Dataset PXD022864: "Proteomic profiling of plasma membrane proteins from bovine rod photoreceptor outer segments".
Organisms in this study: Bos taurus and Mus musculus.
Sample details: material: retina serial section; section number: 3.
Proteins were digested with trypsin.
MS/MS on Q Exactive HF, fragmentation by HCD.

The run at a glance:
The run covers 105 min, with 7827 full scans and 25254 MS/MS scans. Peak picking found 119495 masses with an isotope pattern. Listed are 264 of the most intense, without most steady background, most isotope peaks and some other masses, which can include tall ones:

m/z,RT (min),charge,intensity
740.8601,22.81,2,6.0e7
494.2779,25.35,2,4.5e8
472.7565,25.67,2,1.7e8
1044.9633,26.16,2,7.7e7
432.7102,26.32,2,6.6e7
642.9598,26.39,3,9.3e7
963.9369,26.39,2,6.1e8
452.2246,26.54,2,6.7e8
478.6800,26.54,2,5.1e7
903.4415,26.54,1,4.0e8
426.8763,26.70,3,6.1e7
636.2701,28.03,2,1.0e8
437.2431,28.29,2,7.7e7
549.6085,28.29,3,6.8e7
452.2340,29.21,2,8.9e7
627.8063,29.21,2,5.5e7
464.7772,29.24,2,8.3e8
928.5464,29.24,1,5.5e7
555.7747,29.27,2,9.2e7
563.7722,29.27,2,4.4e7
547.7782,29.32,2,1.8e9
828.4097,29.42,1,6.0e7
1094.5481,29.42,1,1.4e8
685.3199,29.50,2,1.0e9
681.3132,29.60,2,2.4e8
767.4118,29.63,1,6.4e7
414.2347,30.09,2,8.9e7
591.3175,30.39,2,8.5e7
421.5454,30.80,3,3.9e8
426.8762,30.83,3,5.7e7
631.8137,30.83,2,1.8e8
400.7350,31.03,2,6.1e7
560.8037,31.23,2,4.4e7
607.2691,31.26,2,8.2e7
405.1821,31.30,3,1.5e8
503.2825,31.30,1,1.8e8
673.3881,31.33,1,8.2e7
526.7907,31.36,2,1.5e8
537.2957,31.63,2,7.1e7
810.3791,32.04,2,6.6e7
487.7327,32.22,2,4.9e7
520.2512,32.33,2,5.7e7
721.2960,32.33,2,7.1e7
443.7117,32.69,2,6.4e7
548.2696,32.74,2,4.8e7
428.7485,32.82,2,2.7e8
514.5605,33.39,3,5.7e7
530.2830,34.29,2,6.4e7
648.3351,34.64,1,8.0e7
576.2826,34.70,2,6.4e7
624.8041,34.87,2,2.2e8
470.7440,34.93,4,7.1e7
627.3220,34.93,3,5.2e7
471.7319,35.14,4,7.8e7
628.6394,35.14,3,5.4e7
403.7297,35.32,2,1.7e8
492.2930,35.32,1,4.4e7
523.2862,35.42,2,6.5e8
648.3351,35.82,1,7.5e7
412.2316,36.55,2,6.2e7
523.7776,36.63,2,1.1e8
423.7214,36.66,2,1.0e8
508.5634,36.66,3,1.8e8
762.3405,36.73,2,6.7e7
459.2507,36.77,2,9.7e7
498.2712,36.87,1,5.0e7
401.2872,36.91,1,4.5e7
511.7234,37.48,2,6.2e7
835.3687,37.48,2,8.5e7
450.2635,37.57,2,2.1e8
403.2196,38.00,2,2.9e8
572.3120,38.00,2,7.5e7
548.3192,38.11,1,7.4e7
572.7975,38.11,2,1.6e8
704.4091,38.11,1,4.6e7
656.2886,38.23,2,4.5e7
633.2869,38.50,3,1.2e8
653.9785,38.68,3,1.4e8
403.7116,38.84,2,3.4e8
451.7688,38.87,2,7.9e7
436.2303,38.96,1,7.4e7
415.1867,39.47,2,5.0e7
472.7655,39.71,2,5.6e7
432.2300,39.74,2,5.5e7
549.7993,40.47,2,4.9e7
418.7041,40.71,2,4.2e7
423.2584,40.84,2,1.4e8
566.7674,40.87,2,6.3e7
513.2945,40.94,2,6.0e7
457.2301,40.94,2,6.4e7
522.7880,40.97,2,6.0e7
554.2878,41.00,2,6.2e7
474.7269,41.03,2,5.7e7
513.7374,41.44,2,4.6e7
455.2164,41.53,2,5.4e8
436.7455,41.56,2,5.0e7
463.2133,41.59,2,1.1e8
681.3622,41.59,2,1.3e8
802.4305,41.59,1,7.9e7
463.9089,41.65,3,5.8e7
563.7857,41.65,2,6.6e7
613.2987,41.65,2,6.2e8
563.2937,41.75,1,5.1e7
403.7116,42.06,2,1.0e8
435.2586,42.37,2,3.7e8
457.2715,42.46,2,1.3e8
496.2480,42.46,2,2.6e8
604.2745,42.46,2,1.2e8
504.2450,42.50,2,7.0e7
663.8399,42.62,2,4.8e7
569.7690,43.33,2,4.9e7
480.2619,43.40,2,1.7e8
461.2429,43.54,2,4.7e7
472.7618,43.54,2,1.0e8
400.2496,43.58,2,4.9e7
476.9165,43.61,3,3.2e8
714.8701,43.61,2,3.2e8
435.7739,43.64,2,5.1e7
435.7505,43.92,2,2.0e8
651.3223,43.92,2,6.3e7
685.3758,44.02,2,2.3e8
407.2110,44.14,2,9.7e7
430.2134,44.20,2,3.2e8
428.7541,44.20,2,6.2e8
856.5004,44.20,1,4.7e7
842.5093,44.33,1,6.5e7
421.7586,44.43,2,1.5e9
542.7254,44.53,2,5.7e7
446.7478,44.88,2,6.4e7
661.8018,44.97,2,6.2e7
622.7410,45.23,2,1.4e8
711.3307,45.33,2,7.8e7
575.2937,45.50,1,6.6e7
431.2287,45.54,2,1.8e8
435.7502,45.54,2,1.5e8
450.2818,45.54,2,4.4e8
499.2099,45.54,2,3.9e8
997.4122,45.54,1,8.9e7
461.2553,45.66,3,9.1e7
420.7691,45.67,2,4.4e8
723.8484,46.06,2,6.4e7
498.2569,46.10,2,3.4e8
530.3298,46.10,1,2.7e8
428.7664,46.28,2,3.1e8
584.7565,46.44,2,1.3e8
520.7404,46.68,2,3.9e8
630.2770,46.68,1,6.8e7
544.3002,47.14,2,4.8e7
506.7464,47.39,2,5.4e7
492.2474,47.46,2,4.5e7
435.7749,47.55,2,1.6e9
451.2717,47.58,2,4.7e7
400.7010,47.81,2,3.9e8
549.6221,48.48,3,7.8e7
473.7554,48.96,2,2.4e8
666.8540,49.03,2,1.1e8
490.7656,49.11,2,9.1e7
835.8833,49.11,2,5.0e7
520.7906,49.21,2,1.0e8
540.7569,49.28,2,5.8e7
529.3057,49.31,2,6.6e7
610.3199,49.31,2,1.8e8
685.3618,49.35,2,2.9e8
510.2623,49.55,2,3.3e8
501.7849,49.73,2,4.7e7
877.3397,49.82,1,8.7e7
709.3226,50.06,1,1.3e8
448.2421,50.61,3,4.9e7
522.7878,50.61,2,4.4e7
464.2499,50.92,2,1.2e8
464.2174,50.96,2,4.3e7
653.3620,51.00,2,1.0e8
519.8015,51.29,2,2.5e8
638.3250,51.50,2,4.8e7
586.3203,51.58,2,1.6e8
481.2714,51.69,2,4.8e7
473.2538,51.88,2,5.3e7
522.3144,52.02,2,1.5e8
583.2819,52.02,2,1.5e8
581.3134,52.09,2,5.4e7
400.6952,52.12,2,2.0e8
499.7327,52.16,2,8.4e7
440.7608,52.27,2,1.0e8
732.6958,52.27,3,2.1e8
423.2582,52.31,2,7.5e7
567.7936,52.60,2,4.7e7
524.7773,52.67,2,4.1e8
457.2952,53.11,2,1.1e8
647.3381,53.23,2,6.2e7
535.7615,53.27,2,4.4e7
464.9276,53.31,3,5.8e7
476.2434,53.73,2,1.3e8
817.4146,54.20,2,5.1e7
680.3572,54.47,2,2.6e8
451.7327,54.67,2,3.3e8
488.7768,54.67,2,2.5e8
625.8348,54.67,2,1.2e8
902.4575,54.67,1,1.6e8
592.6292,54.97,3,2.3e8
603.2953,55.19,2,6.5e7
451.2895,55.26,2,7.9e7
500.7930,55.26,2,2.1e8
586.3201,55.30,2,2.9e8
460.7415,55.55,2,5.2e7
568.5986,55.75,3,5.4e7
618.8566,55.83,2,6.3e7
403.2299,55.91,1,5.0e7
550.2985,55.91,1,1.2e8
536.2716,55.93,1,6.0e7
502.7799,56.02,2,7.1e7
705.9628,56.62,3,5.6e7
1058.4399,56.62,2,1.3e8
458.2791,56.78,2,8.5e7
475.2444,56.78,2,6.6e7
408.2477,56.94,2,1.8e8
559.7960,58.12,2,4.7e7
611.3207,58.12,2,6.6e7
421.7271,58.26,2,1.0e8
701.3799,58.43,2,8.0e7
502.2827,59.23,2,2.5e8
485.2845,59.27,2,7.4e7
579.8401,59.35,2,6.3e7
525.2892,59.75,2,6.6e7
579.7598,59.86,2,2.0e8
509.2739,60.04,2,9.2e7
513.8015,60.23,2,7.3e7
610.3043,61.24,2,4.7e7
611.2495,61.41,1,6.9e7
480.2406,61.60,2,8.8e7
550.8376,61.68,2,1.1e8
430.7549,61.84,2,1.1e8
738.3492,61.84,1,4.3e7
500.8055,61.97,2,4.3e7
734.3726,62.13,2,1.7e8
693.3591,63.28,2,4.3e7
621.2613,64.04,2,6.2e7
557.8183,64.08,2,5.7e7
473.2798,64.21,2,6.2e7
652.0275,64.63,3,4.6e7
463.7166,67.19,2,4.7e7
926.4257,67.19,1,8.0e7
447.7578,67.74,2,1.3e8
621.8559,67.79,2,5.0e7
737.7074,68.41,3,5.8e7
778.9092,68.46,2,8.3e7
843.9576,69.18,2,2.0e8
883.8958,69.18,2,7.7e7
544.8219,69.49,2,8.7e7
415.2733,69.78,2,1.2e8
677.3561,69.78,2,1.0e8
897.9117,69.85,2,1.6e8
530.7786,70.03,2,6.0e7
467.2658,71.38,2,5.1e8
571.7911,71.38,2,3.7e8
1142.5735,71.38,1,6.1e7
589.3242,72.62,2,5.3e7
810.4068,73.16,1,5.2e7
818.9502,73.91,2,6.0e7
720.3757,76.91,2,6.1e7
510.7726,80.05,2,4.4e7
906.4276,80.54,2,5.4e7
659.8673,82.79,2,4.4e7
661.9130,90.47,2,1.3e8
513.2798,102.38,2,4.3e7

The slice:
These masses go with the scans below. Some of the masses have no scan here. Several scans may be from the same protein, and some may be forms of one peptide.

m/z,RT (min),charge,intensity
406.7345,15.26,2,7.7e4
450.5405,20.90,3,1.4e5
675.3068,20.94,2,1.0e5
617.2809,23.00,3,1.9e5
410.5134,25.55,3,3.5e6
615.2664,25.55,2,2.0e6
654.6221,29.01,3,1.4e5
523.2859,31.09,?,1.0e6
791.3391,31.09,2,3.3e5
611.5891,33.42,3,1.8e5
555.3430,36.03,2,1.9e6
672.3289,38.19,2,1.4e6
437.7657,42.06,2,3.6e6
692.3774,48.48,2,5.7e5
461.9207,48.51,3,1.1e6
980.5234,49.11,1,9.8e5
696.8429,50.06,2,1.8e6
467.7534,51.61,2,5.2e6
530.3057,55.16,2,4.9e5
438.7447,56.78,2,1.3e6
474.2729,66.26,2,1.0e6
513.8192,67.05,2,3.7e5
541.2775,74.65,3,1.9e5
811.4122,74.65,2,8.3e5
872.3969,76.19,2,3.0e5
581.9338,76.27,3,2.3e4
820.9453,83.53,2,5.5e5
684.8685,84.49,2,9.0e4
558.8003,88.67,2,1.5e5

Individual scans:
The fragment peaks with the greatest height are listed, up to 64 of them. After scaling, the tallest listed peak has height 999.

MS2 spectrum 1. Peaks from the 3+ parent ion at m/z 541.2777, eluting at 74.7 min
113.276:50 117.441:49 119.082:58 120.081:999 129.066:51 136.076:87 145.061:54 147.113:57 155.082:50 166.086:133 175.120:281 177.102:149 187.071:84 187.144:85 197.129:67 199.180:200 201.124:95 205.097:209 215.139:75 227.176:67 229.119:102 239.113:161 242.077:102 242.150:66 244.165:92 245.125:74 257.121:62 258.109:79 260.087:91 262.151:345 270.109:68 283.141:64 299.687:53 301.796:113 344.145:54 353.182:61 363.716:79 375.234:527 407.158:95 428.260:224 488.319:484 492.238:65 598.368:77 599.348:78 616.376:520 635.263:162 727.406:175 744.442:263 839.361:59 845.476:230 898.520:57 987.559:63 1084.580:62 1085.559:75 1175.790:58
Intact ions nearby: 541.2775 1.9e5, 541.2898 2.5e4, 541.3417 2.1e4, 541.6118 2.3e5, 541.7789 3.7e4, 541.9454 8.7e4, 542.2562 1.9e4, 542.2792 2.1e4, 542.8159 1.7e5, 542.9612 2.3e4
First choice: FGSDLDAATQQLLSR
Confidence: 0.99
Could also be: none
Source protein: ATP synthase F(1) complex subunit alpha, mitochondrial (Atp5f1a, Q03265)
Ion assignments: Imm-F 120.081 | int. GS 145.061 | y1+ 175.120 | a2+ 177.102 | int. DA 187.071 | int. LL-CO 199.180 | int. LS 201.124 | b2+ 205.097 | int. LL 227.176 | int. DL 229.119 | int. GSD-H2O 242.077 | int. QL 242.150 | y2-NH3+ 245.125 | int. DAA 258.109 | int. GSD 260.087 | y2+ 262.151 | y5-H2O++ 299.687 | int. DLD 344.145 | y6-H2O++ 363.716 | y3+ 375.234 | b4+ 407.158 | y4+ 488.319 | y5-H2O+ 598.368 | y5-NH3+ 599.348 | y5+ 616.376 | b6+ 635.263 | y6-NH3+ 727.406 | y6+ 744.442 | y7+ 845.476 | y8-H2O+ 898.520 | y9+ 987.559 | y10-H2O+ 1084.580 | y10-NH3+ 1085.559

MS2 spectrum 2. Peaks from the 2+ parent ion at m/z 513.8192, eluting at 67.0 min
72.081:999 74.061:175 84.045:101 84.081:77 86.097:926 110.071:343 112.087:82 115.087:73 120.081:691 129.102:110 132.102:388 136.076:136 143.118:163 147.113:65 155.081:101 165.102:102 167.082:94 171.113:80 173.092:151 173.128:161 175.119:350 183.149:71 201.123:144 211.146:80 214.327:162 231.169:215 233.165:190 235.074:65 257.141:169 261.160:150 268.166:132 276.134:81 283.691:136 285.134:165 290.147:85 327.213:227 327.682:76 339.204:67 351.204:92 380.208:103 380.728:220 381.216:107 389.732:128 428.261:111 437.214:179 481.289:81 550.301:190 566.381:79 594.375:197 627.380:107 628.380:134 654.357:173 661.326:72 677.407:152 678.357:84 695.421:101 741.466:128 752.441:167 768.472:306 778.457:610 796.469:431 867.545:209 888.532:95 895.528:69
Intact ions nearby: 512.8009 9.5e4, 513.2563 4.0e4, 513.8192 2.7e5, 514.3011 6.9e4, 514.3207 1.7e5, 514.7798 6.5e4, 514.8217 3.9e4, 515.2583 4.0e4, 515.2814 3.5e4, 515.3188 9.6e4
First choice: GIRPGLTTVL
Confidence: 0.99
Could also be: none
Source protein: DnaJ homolog subfamily C member 11 (Dnajc11, Q5U458)
Ion assignments: Imm-V 72.081 | Imm-T 74.061 | Imm-L/I 86.097 | Imm-R-NH3 112.087 | y1+ 132.102 | a2+ 143.118 | int. PG 155.081 | b2+ 171.113 | int. TV-CO 173.128 | int. TV 201.123 | y2+ 231.169 | int. PGL 268.166 | b3+ 327.213 | b7-H2O++ 339.204 | b8-H2O++ 389.732 | b5+ 481.289 | a6+ 566.381 | b6+ 594.375 | b7-H2O+ 677.407 | b7+ 695.421 | a8+ 768.472 | b8-H2O+ 778.457 | b8+ 796.469 | a9+ 867.545 | b9+ 895.528

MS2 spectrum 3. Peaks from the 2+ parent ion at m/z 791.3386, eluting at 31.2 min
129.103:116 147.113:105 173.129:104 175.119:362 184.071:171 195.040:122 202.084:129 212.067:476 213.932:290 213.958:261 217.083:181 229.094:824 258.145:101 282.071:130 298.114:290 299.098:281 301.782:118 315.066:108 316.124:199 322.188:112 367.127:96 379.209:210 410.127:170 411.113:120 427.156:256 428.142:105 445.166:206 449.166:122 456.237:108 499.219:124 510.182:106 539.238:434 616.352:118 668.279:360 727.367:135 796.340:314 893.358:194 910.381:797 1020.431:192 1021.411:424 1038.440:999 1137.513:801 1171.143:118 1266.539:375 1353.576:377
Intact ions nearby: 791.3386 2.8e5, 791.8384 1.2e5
First choice: NNSEVQNQEC(+57.02)GFR
Confidence: 0.99
Could also be: none
Source protein: Jouberin (Ahi1, Q8K3E5)
Ion assignments: y1+ 175.119 | int. NS-H2O 184.071 | int. NS 202.084 | b2-NH3+ 212.067 | int. SE 217.083 | b2+ 229.094 | b3-H2O+ 298.114 | b3-NH3+ 299.098 | b3+ 316.124 | y2+ 322.188 | y3+ 379.209 | b4-H2O+ 427.156 | b4-NH3+ 428.142 | b4+ 445.166 | y4+ 539.238 | y5+ 668.279 | y6+ 796.340 | y7-NH3+ 893.358 | y7+ 910.381 | y8-H2O+ 1020.431 | y8-NH3+ 1021.411 | y8+ 1038.440 | y9+ 1137.513 | y10+ 1266.539 | y11+ 1353.576

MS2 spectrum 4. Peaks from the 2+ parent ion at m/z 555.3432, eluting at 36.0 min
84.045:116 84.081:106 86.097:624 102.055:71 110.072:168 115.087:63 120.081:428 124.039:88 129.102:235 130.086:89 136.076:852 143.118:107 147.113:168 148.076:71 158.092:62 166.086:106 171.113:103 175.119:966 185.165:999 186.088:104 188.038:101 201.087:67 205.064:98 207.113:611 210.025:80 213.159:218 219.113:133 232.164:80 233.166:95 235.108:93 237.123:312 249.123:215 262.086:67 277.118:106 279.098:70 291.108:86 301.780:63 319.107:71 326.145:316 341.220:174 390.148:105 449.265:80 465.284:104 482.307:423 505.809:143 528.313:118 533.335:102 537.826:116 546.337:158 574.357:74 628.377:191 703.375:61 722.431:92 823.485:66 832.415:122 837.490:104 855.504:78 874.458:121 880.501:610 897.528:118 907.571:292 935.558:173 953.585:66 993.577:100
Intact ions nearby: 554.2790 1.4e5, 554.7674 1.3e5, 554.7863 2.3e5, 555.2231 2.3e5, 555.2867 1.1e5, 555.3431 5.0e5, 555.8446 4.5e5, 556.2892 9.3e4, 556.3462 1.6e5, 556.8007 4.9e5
First choice: VIGTTRPPLR
Confidence: 0.90
Could also be: none
Source protein: Retinol dehydrogenase (Rdh8, D3Z6W3)
Ion assignments: Imm-L/I 86.097 | int. IG-CO 143.118 | y1-NH3+ 158.092 | int. IG 171.113 | y1+ 175.119 | a2+ 185.165 | b2+ 213.159 | y8++ 449.265 | y4-NH3+ 465.284 | y4+ 482.307 | y9++ 505.809 | precursor-H2O++ 546.337 | b6+ 628.377 | y6-NH3+ 722.431 | y7-NH3+ 823.485 | y8-NH3+ 880.501 | y8+ 897.528 | a9+ 907.571 | b9+ 935.558 | y9-NH3+ 993.577

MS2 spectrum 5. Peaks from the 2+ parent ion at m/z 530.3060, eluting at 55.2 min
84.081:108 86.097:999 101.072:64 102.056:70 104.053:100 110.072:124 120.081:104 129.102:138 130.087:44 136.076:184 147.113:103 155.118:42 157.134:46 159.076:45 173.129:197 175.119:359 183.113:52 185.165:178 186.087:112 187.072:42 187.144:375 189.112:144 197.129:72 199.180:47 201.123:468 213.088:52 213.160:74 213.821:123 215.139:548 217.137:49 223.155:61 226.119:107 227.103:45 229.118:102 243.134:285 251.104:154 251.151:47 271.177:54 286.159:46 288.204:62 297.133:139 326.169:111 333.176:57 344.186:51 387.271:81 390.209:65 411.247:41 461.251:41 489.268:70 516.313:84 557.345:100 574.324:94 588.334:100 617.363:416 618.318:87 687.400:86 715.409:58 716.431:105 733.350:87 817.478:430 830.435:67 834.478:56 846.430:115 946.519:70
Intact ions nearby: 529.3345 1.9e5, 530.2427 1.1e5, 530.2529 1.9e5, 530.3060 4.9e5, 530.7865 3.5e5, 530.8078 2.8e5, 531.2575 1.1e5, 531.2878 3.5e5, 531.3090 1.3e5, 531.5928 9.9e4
First choice: LETVTEVIR
Confidence: 0.99
Could also be: none
Source protein: Jouberin (Ahi1, Q8K3E5)
Ion assignments: Imm-L/I 86.097 | Imm-E 102.056 | int. TV-CO 173.129 | y1+ 175.119 | int. TV-H2O 183.113 | int. VI-CO 185.165 | int. TV 201.123 | int. VI 213.160 | a2+ 215.139 | int. EV 229.118 | b2+ 243.134 | y2-NH3+ 271.177 | y2+ 288.204 | b3-H2O+ 326.169 | b3+ 344.186 | y3+ 387.271 | y4+ 516.313 | y5+ 617.363 | y6+ 716.431 | y7+ 817.478 | y8+ 946.519

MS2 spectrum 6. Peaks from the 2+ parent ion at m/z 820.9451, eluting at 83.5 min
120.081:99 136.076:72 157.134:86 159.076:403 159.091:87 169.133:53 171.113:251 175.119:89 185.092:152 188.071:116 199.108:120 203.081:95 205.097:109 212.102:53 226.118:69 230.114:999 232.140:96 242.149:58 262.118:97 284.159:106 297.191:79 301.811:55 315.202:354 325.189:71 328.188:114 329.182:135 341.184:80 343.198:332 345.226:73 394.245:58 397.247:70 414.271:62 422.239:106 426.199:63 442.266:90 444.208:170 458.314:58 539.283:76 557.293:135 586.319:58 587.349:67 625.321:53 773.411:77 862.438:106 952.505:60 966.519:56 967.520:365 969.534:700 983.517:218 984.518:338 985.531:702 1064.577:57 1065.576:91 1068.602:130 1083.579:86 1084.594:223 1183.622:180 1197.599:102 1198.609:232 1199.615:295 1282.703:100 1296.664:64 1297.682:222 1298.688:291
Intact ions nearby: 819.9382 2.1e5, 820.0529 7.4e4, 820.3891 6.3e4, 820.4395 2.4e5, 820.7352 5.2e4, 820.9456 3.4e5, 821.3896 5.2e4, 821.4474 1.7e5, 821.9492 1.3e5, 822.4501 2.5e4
First choice: TGAIVDVP(+15.99)VGEELLGR
Confidence: 0.65
Could also be: none
Source protein: ATP synthase F(1) complex subunit alpha, mitochondrial (Atp5f1a, Q03265), if the peptide is right
Ion assignments: b2+ 159.076 | int. LG 171.113 | y1+ 175.119 | b3-H2O+ 212.102 | b3+ 230.114 | y2+ 232.140 | int. GAI 242.149 | a4+ 315.202 | b4-H2O+ 325.189 | int. IVD 328.188 | b4+ 343.198 | y3+ 345.226 | a5+ 414.271 | b5+ 442.266 | y4+ 458.314 | b6-H2O+ 539.283 | b6+ 557.293 | y5+ 587.349 | y7+ 773.411 | y9-H2O+ 967.520 | y9+ 985.531 | y10+ 1084.594 | y11+ 1199.615 | b13+ 1296.664 | y12+ 1298.688

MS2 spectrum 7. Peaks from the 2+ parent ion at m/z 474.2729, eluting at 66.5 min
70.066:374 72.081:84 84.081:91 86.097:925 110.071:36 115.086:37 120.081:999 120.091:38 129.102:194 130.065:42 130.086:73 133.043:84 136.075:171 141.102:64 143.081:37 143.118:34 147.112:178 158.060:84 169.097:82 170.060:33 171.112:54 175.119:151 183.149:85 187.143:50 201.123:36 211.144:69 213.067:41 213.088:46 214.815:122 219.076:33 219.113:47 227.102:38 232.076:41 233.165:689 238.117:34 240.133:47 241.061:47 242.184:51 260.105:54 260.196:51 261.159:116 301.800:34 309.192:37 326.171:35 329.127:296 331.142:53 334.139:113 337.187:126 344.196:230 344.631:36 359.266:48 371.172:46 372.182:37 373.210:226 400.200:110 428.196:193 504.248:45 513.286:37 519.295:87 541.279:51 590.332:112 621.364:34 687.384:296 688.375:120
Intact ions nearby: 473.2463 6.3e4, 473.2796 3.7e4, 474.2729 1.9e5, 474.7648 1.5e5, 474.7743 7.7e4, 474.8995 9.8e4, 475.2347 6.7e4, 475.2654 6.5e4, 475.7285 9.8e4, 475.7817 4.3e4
First choice: LFPAC(+57.02)VLK
Confidence: 0.99
Could also be: none
Source protein: ATP-dependent RNA helicase DDX1 (Ddx1, Q91VR5)
Ion assignments: Imm-P 70.066 | Imm-V 72.081 | Imm-K-NH3 84.081 | Imm-L/I 86.097 | Imm-F 120.081 | y1-H2O+ 129.102 | y1-NH3+ 130.086 | Imm-C(cam) 133.043 | int. PA-CO 141.102 | y1+ 147.112 | int. PA 169.097 | int. AC(+57.02) 232.076 | a2+ 233.165 | y2-H2O+ 242.184 | int. C(+57.02)V 260.105 | y2+ 260.196 | b2+ 261.159 | int. PAC(+57.02) 329.127 | int. AC(+57.02)V 331.142 | y6++ 344.196 | y3+ 359.266 | int. PAC(+57.02)V 428.196 | y4+ 519.295 | int. PAC(+57.02)VL 541.279 | y5+ 590.332 | y6+ 687.384

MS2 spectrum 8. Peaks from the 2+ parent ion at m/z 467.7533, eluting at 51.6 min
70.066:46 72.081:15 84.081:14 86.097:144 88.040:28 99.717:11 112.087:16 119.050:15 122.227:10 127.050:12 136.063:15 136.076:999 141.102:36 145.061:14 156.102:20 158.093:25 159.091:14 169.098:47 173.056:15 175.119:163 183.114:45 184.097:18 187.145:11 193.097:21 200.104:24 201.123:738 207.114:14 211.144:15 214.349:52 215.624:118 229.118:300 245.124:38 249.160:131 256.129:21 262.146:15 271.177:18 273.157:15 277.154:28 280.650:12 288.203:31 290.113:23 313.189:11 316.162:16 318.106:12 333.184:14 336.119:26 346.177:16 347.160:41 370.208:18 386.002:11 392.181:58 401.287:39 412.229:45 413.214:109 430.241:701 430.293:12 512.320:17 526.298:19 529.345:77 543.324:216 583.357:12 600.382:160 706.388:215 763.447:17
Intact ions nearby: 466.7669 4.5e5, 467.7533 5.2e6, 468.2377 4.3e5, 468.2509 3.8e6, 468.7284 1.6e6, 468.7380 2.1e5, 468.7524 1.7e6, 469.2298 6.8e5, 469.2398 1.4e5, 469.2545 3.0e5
First choice: DLYLPASR
Confidence: 0.99
Could also be: none
Source protein: Retinol dehydrogenase (Rdh8, D3Z6W3)
Ion assignments: Imm-P 70.066 | Imm-L/I 86.097 | a1+ 88.040 | Imm-R-NH3 112.087 | Imm-Y 136.076 | int. PA-CO 141.102 | y1-NH3+ 158.093 | int. PA 169.098 | y1+ 175.119 | a2+ 201.123 | int. LP 211.144 | y4++ 215.624 | b2+ 229.118 | y2-NH3+ 245.124 | int. LY-CO 249.160 | int. PAS 256.129 | int. LY 277.154 | y3-NH3+ 316.162 | y3+ 333.184 | b3+ 392.181 | y4-H2O+ 412.229 | y4-NH3+ 413.214 | y4+ 430.241 | y5-NH3+ 526.298 | y5+ 543.324 | y6+ 706.388

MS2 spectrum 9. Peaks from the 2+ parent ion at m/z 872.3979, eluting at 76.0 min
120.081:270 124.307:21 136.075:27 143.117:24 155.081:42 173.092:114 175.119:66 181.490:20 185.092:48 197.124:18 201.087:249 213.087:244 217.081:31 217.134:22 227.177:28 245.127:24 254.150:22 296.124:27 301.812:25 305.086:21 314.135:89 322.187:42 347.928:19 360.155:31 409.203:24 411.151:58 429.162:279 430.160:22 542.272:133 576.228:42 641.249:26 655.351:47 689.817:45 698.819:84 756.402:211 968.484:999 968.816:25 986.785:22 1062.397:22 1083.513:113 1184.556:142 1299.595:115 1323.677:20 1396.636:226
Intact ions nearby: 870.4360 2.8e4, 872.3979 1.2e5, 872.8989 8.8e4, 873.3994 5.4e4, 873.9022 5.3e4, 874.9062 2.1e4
First choice: AEFPDTDPDTLGYFR
Confidence: 0.99
Could also be: none
Source protein: Retinol dehydrogenase (Rdh8, D3Z6W3)
Ion assignments: Imm-F 120.081 | Imm-Y 136.075 | a2+ 173.092 | y1+ 175.119 | int. PD-CO 185.092 | b2+ 201.087 | int. PD 213.087 | int. DT 217.081 | int. FP-CO 217.134 | int. FP 245.127 | int. PDT-H2O 296.124 | int. PDT 314.135 | y2+ 322.187 | int. FPD 360.155 | int. PDTD 429.162 | y4+ 542.272 | y5+ 655.351 | y12-H2O++ 689.817 | y12++ 698.819 | y6+ 756.402 | y8+ 968.484 | y9+ 1083.513 | y10+ 1184.556 | y11+ 1299.595 | y12+ 1396.636

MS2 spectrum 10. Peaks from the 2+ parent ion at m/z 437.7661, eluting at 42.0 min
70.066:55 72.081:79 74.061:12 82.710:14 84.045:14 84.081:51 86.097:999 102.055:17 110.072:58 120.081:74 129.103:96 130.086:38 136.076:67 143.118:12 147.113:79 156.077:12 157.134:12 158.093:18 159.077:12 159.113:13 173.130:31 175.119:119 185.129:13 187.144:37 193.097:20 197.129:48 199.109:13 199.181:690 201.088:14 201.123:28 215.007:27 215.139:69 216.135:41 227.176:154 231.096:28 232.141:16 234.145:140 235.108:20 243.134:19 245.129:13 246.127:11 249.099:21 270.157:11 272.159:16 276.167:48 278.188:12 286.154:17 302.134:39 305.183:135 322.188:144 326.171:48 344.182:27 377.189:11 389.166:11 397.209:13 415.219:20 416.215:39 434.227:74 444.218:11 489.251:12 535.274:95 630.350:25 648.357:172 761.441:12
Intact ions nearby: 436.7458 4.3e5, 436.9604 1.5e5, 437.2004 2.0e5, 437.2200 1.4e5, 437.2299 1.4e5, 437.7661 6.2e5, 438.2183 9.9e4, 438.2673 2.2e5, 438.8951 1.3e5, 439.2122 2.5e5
First choice: LILTEASK
Confidence: 0.99
Could also be: none
Source protein: DnaJ homolog subfamily C member 11 (Dnajc11, Q5U458)
Ion assignments: Imm-T 74.061 | Imm-E-H2O 84.045 | Imm-K-NH3 84.081 | Imm-L/I 86.097 | Imm-E 102.055 | y1-H2O+ 129.103 | y1-NH3+ 130.086 | y1+ 147.113 | int. AS 159.077 | int. LT-CO 187.144 | int. LT-H2O 197.129 | a2+ 199.181 | int. EA 201.088 | int. LT 215.139 | y2-H2O+ 216.135 | b2+ 227.176 | int. TE 231.096 | y2+ 234.145 | int. TEA 302.134 | y3+ 305.183 | int. LTE-H2O 326.171 | int. LTE 344.182 | int. TEAS 389.166 | int. LTEA 415.219 | y4-H2O+ 416.215 | y4+ 434.227 | y5+ 535.274 | y6-H2O+ 630.350 | y6+ 648.357 | y7+ 761.441

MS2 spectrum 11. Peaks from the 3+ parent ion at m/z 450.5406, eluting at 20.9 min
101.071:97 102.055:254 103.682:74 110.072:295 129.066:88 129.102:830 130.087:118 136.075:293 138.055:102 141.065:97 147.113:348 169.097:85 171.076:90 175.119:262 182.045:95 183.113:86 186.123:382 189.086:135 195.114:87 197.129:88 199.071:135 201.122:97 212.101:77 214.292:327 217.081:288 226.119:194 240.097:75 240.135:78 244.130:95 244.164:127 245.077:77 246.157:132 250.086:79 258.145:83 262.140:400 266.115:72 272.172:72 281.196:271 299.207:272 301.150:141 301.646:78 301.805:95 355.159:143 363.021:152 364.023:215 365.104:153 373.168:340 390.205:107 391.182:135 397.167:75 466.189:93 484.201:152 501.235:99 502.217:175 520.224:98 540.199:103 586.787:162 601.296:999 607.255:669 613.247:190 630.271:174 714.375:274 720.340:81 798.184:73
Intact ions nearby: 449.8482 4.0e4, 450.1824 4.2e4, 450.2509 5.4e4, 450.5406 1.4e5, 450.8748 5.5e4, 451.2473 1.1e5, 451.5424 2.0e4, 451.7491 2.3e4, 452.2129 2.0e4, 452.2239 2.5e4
First choice: DKEQELSEEDK
Confidence: 0.99
Could also be: none
Source protein: 26S proteasome non-ATPase regulatory subunit 2 (Psmd2, Q8VDM4)
Ion assignments: Imm-Q 101.071 | Imm-E 102.055 | y1-H2O+ 129.102 | y1-NH3+ 130.087 | y1+ 147.113 | b2-H2O+ 226.119 | b2+ 244.130 | y2+ 262.140 | b3-H2O+ 355.159 | b3+ 373.168 | y3+ 391.182 | b4-NH3+ 484.201 | y4-H2O+ 502.217 | y4+ 520.224 | y5+ 607.255 | b5-NH3+ 613.247 | b5+ 630.271 | y6+ 720.340

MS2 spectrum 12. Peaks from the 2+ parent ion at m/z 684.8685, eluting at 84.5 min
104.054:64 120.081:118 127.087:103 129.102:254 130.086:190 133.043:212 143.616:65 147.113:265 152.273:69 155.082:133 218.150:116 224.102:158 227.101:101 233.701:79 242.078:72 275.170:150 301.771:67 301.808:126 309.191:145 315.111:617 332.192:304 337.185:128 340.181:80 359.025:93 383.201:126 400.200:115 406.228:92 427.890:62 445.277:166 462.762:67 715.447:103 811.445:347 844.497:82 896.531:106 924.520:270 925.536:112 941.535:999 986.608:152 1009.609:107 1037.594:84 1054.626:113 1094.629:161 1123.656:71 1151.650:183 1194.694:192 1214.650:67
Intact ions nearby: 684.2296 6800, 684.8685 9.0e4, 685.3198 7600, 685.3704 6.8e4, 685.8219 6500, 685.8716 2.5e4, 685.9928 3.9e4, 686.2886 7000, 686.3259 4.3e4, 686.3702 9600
First choice: GPC(+57.02)LPELLSNIR
Confidence: 0.90
Could also be: none
Source protein: Kelch-like protein 18 (Klhl18, E9Q4F2)
Ion assignments: a2+ 127.087 | Imm-C(cam) 133.043 | b2+ 155.082 | b3+ 315.111 | y8-NH3++ 462.762 | y6+ 715.447 | y7+ 844.497 | y8-NH3+ 924.520 | y8+ 941.535 | y9-NH3+ 1037.594 | y9+ 1054.626 | y10+ 1214.650

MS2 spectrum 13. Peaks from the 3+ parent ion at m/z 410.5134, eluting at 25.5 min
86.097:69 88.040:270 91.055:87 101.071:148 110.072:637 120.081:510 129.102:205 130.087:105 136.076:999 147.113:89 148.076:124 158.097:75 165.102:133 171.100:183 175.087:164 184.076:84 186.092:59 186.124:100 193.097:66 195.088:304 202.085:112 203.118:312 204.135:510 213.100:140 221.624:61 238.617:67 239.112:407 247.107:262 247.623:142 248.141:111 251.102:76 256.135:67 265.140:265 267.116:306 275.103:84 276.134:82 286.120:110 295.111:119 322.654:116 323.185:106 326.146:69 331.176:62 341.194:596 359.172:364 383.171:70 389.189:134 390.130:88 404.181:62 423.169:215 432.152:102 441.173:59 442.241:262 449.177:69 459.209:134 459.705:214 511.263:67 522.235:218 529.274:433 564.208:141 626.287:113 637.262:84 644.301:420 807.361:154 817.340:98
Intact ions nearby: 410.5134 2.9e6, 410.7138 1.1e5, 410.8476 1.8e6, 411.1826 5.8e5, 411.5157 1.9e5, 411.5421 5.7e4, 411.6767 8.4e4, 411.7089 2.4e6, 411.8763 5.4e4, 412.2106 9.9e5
First choice: M(+15.99)FQYDSTHGK
Confidence: 0.99
Could also be: none
Source protein: Glyceraldehyde-3-phosphate dehydrogenase (Gapdh, P16858)
Ion assignments: Imm-D 88.040 | Imm-Q 101.071 | Imm-H 110.072 | Imm-F 120.081 | y1-H2O+ 129.102 | y1-NH3+ 130.087 | Imm-Y 136.076 | y1+ 147.113 | y3++ 171.100 | y2-H2O+ 186.124 | int. HG 195.088 | y2+ 204.135 | y4++ 221.624 | int. FQ-CO 248.141 | y5-H2O++ 256.135 | y5++ 265.140 | a2+ 267.116 | int. FQ 276.134 | b2+ 295.111 | y6++ 322.654 | y3-H2O+ 323.185 | int. STH 326.146 | y3+ 341.194 | b3-CH4SO+ 359.172 | y7++ 404.181 | b3+ 423.169 | int. DSTH 441.173 | y4+ 442.241 | y8-H2O++ 459.209 | y8-NH3++ 459.705 | y5-H2O+ 511.263 | b4-CH4SO+ 522.235 | y5+ 529.274 | y6-H2O+ 626.287 | b5-CH4SO+ 637.262 | y6+ 644.301 | y7+ 807.361

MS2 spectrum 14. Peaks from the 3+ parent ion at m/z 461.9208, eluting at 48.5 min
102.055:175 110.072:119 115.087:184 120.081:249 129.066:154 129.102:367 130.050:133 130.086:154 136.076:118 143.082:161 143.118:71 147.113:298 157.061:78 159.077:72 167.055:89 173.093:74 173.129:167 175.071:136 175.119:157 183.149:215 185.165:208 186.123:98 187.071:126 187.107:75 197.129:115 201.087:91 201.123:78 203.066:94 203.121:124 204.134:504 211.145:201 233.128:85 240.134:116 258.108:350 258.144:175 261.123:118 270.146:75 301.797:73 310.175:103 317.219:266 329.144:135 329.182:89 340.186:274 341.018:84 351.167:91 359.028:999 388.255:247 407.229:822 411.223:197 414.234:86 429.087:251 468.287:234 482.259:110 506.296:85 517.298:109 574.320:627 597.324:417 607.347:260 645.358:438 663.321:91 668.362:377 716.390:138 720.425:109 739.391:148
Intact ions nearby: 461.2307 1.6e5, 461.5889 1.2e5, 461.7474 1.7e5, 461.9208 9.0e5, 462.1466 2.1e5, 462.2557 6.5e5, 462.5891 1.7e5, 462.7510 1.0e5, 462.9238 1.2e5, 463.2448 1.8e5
First choice: KEPLEAAAGEALGK
Confidence: 0.99
Could also be: none
Source protein: Retinol dehydrogenase (Rdh8, D3Z6W3)
Ion assignments: Imm-E 102.055 | y1-H2O+ 129.102 | y1-NH3+ 130.086 | y1+ 147.113 | y2-H2O+ 186.123 | y2-NH3+ 187.107 | y2+ 204.134 | b2-H2O+ 240.134 | int. AGE 258.108 | b2+ 258.144 | y3+ 317.219 | int. AAGE 329.144 | int. EPL 340.186 | y4+ 388.255 | int. PLEA 411.223 | b4+ 468.287 | int. PLEAA 482.259 | y5+ 517.298 | y6+ 574.320 | b5+ 597.324 | y7+ 645.358 | b6+ 668.362 | y8+ 716.390 | b7+ 739.391

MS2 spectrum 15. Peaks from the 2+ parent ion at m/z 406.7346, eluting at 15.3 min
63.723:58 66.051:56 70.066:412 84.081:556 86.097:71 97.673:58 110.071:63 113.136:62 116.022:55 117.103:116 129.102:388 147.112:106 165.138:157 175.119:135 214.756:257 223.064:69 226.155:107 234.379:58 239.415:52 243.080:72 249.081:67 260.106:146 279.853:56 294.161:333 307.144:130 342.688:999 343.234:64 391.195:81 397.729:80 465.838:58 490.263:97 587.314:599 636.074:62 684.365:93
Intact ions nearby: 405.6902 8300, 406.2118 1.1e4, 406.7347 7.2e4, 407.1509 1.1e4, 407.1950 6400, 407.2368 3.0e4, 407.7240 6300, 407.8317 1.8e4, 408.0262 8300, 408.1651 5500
First choice: KPPVSER
Confidence: 0.98
Could also be: none
Source protein: Protein unc-119 homolog A (Unc119, Q9Z2R6)
Ion assignments: Imm-P 70.066 | Imm-K-NH3 84.081 | y1+ 175.119 | b2+ 226.155 | y5++ 294.161 | y6++ 342.688 | y3+ 391.195 | precursor-H2O++ 397.729 | y4+ 490.263 | y5+ 587.314 | y6+ 684.365

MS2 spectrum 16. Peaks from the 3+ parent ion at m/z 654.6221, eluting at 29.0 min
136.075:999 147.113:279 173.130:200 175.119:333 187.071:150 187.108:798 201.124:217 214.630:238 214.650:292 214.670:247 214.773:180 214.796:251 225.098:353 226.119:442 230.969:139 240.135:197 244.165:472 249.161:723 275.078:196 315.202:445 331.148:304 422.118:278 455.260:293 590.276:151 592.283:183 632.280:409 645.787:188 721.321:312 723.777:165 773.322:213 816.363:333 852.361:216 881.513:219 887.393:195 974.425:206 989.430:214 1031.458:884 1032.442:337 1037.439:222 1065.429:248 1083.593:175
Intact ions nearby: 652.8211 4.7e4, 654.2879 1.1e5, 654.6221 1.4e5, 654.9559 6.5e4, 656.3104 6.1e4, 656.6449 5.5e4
First choice: KEGTPEDSQHMEGIC(+57.02)SR as its M+1 isotope
Confidence: 0.90
Could also be: none
Source protein: Jouberin (Ahi1, Q8K3E5)
Ion assignments: y1+ 175.119 | b2-H2O+ 240.135 | y5+ 592.283 | y6+ 721.321 | y13++ 773.322 | y7+ 852.361 | y8+ 989.430

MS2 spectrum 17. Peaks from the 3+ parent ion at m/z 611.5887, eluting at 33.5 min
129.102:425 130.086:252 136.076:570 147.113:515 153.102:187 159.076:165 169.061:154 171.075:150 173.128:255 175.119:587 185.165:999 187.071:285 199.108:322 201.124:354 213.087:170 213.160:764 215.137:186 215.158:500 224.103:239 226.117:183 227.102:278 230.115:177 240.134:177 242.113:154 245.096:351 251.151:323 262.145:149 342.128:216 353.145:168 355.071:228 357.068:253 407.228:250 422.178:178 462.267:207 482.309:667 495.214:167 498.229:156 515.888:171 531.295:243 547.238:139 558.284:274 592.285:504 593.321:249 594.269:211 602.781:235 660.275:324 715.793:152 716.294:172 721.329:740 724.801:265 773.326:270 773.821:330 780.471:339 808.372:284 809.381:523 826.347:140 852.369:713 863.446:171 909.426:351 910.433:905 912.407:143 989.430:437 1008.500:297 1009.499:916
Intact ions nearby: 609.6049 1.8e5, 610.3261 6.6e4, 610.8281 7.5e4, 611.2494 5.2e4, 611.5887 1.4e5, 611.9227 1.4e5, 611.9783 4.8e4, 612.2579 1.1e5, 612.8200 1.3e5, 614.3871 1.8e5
First choice: EGTPEDSQHMEGIC(+57.02)SR
Confidence: 0.99
Could also be: none
Source protein: Jouberin (Ahi1, Q8K3E5)
Ion assignments: a2+ 159.076 | b2-H2O+ 169.061 | y1+ 175.119 | b2+ 187.071 | int. PED 342.128 | y3+ 422.178 | y8++ 495.214 | y13+++ 515.888 | y5+ 592.285 | y11++ 660.275 | y12-H2O++ 715.793 | y12-H2O++ M+1 716.294 | y6+ 721.329 | y12++ 724.801 | y13++ 773.326 | y13++ M+1 773.821 | y7+ 852.369 | y8+ 989.430

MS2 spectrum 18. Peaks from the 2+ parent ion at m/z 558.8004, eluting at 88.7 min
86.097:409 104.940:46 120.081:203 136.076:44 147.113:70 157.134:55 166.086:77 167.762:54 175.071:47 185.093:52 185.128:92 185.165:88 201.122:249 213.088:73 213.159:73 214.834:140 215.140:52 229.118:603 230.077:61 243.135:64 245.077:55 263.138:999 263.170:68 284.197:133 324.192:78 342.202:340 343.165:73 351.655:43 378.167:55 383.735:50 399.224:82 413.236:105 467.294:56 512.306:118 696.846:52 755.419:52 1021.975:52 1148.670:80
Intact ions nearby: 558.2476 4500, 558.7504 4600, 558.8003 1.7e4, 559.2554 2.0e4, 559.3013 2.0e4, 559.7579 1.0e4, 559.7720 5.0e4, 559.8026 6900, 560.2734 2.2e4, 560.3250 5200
First choice: VEIVAINDPF
Confidence: 0.99
Could also be: none
Source protein: Glyceraldehyde-3-phosphate dehydrogenase (Gapdh, P16858)
Ion assignments: Imm-L/I 86.097 | Imm-F 120.081 | int. AI-CO 157.134 | y1+ 166.086 | int. DP-CO 185.093 | int. AI 185.128 | int. IV-CO 185.165 | a2+ 201.122 | int. DP 213.088 | int. IV 213.159 | int. EI-CO 215.140 | b2+ 229.118 | int. ND 230.077 | int. EI 243.135 | y2+ 263.138 | int. IVA 284.197 | b3-H2O+ 324.192 | b3+ 342.202 | y3+ 378.167 | int. EIVA 413.236 | b5+ 512.306

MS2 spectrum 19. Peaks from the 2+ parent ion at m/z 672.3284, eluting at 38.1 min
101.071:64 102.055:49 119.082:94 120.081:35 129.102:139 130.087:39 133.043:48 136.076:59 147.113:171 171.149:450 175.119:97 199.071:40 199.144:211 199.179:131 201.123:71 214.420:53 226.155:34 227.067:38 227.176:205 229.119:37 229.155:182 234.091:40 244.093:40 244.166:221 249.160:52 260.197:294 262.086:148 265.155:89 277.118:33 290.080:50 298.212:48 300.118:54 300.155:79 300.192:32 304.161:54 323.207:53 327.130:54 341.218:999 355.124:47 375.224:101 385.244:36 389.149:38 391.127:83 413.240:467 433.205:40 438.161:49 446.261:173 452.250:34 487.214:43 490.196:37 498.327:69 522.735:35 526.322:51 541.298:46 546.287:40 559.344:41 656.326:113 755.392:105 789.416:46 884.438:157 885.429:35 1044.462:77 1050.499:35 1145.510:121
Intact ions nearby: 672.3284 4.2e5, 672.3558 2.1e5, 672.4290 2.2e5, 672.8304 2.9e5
First choice: VVTC(+57.02)EVDAEPPK
Confidence: 0.99
Could also be: none
Source protein: Catechol O-methyltransferase domain-containing protein 1 (Comtd1, Q8BIG7)
Ion assignments: Imm-E 102.055 | y1-H2O+ 129.102 | y1-NH3+ 130.087 | Imm-C(cam) 133.043 | y1+ 147.113 | a2+ 171.149 | b2+ 199.144 | int. VT 201.123 | y2-H2O+ 226.155 | int. EV 229.119 | int. TC(+57.02)-CO 234.091 | y2+ 244.166 | int. TC(+57.02) 262.086 | int. C(+57.02)E 290.080 | b3+ 300.192 | y3-H2O+ 323.207 | y3+ 341.218 | int. C(+57.02)EV 389.149 | int. TC(+57.02)E 391.127 | y4-H2O+ 452.250 | int. VTC(+57.02)E 490.196 | y9++ 522.735 | y5+ 541.298 | y6+ 656.326 | y7+ 755.392 | y8+ 884.438 | y9+ 1044.462 | y10+ 1145.510

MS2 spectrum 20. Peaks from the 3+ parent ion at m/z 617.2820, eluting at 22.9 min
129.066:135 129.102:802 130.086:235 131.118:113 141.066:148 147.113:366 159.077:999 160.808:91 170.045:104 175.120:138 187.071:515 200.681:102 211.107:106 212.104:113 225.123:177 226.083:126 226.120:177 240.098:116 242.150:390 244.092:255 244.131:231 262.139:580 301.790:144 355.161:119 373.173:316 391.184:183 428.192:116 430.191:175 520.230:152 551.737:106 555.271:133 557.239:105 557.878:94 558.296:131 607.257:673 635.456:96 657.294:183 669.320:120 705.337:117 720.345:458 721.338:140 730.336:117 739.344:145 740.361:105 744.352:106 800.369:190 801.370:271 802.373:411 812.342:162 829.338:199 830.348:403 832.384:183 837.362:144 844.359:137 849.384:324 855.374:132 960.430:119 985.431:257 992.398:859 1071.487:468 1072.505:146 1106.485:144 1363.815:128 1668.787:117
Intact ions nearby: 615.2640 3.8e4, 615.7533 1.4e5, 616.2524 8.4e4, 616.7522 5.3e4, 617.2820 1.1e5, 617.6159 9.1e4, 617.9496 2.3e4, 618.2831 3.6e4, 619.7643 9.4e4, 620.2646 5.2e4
Against scan 11, this peptide measures about 500.22 Da heavier. Recurring here: scan 11's y1+, y2+, y3+, y4+, y5+ and y6+. Shifted by that mass: that scan's b2+ to 744.352 (b7+ here).
First choice: DAGEKDKEQELSEEDK
Confidence: 0.99
Could also be: none
Source protein: 26S proteasome non-ATPase regulatory subunit 2 (Psmd2, Q8VDM4)
Ion assignments: int. AG 129.066 | y1-H2O+ 129.102 | y1-NH3+ 130.086 | y1+ 147.113 | a2+ 159.077 | b2+ 187.071 | b3-H2O+ 226.083 | b3+ 244.092 | y2-H2O+ 244.131 | y2+ 262.139 | y3-H2O+ 373.173 | y3+ 391.184 | b8-H2O++ 428.192 | int. GEKD 430.191 | y4+ 520.230 | b10-NH3++ 557.239 | y5+ 607.257 | b12-NH3++ 657.294 | y6+ 720.345 | b13++ 730.336 | y12++ 739.344 | b7+ 744.352 | y14++ 832.384 | y7+ 849.384 | b8-H2O+ 855.374 | y9+ 1106.485

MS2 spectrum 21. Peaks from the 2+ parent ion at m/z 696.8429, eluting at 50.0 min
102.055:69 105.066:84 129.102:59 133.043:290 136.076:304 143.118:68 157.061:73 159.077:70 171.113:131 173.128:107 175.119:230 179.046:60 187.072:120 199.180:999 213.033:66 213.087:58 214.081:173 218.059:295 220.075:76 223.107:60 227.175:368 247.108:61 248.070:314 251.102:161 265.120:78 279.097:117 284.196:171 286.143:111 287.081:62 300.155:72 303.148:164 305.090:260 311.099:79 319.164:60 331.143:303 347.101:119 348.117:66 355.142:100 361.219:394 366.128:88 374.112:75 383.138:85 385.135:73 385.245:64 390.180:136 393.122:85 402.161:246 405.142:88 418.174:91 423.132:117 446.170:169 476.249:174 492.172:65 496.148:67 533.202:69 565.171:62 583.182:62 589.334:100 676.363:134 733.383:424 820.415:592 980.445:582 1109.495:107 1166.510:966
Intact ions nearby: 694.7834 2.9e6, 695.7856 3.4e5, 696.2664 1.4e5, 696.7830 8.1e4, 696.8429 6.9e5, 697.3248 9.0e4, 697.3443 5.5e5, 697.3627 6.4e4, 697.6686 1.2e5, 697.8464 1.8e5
First choice: LLGEC(+57.02)SGSIDSVR
Confidence: 0.99
Could also be: none
Source protein: Nesprin-1 (Syne1, Q6ZWR6)
Ion assignments: Imm-E 102.055 | Imm-C(cam) 133.043 | int. LG-CO 143.118 | int. GE-CO 159.077 | int. LG 171.113 | y1+ 175.119 | int. GE 187.072 | a2+ 199.180 | int. C(+57.02)S-CO 220.075 | b2+ 227.175 | int. C(+57.02)S 248.070 | b3+ 284.196 | int. C(+57.02)SG-H2O 287.081 | int. LGE 300.155 | int. C(+57.02)SG 305.090 | int. GEC(+57.02) 347.101 | y3+ 361.219 | y4+ 476.249 | y5+ 589.334 | y6+ 676.363 | y7+ 733.383 | y8+ 820.415 | y9+ 980.445 | y10+ 1109.495 | y11+ 1166.510

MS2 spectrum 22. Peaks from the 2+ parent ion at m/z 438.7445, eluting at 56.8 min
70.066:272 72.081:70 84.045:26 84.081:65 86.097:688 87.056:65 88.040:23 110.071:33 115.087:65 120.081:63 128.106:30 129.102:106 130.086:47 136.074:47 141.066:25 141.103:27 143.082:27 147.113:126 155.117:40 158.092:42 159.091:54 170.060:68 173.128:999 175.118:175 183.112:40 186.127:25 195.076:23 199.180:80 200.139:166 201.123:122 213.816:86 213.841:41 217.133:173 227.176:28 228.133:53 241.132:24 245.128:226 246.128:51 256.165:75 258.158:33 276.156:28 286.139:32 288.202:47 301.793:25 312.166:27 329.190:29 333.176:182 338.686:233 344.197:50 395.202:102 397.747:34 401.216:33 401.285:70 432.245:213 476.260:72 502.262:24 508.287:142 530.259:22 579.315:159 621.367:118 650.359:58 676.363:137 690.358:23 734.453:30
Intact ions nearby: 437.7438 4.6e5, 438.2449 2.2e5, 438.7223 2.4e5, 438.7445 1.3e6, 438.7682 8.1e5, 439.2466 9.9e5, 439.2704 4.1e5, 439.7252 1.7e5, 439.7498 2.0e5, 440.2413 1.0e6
First choice: SLPFVGEK
Confidence: 0.99
Could also be: none
Source protein: Protein phosphatase 3 catalytic subunit alpha (Ppp3ca, P63328) (or a close relative)
Ion assignments: Imm-P 70.066 | Imm-V 72.081 | Imm-E-H2O 84.045 | Imm-K-NH3 84.081 | Imm-L/I 86.097 | Imm-F 120.081 | y1-H2O+ 129.102 | y1-NH3+ 130.086 | y1+ 147.113 | a2+ 173.128 | b2-H2O+ 183.112 | b2+ 201.123 | int. PF-CO 217.133 | int. PF 245.128 | y2+ 276.156 | int. VGE 286.139 | y3+ 333.176 | y6++ 338.686 | int. PFV 344.197 | int. PFVG 401.216 | y4+ 432.245 | int. PFVGE 530.259 | y5+ 579.315 | y6+ 676.363

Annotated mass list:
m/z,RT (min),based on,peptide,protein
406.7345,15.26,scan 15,KPPVSER,Unc119
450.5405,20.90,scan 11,DKEQELSEEDK,Psmd2
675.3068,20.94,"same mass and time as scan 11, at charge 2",DKEQELSEEDK,Psmd2
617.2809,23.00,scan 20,DAGEKDKEQELSEEDK,Psmd2
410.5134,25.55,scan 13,M(+15.99)FQYDSTHGK,Gapdh
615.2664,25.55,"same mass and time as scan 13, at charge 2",M(+15.99)FQYDSTHGK,Gapdh
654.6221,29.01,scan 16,KEGTPEDSQHMEGIC(+57.02)SR as its M+1 isotope,Ahi1
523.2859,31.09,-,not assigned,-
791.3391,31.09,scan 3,NNSEVQNQEC(+57.02)GFR,Ahi1
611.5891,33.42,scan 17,EGTPEDSQHMEGIC(+57.02)SR,Ahi1
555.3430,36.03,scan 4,VIGTTRPPLR,Rdh8
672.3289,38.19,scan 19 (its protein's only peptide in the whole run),VVTC(+57.02)EVDAEPPK,Comtd1 (rests on one peptide)
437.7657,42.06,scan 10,LILTEASK,Dnajc11
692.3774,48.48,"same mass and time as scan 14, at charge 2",KEPLEAAAGEALGK,Rdh8
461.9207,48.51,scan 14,KEPLEAAAGEALGK,Rdh8
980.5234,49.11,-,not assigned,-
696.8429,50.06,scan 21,LLGEC(+57.02)SGSIDSVR,Syne1
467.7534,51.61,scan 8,DLYLPASR,Rdh8
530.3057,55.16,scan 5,LETVTEVIR,Ahi1
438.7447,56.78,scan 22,SLPFVGEK,Ppp3ca (or a close relative)
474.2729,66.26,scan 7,LFPAC(+57.02)VLK,Ddx1
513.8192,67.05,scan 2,GIRPGLTTVL,Dnajc11
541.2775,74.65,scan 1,FGSDLDAATQQLLSR,Atp5f1a
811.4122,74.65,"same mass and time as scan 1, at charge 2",FGSDLDAATQQLLSR,Atp5f1a
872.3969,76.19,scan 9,AEFPDTDPDTLGYFR,Rdh8
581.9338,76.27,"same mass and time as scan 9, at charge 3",AEFPDTDPDTLGYFR,Rdh8
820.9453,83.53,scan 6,TGAIVDVP(+15.99)VGEELLGR (uncertain),"Atp5f1a, if the peptide is right"
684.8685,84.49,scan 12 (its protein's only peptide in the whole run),GPC(+57.02)LPELLSNIR,Klhl18 (rests on one peptide)
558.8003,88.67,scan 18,VEIVAINDPF,Gapdh

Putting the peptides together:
- Scans 2 and 10: 2 peptides of DnaJ homolog subfamily C member 11 (Dnajc11, Q5U458). These scans cover residues 249-258 and 501-508 of its 559 residues.
- Scans 3, 5, 16 and 17: 4 peptides of Jouberin (Ahi1, Q8K3E5). These scans cover residues 119-135, 310-322 and 834-842 of its 1047 residues.
- Scans 4, 8, 9 and 14: 4 peptides of Retinol dehydrogenase (Rdh8, D3Z6W3). These scans cover residues 45-58, 204-226 and 246-255 of its 317 residues.
- Scans 11 and 20: 2 peptides of 26S proteasome non-ATPase regulatory subunit 2 (Psmd2, Q8VDM4). These scans cover residues 35-50 of its 908 residues.
- Scans 13 and 18: 2 peptides of Glyceraldehyde-3-phosphate dehydrogenase (Gapdh, P16858). These scans cover residues 26-35 and 44-53 of its 333 residues.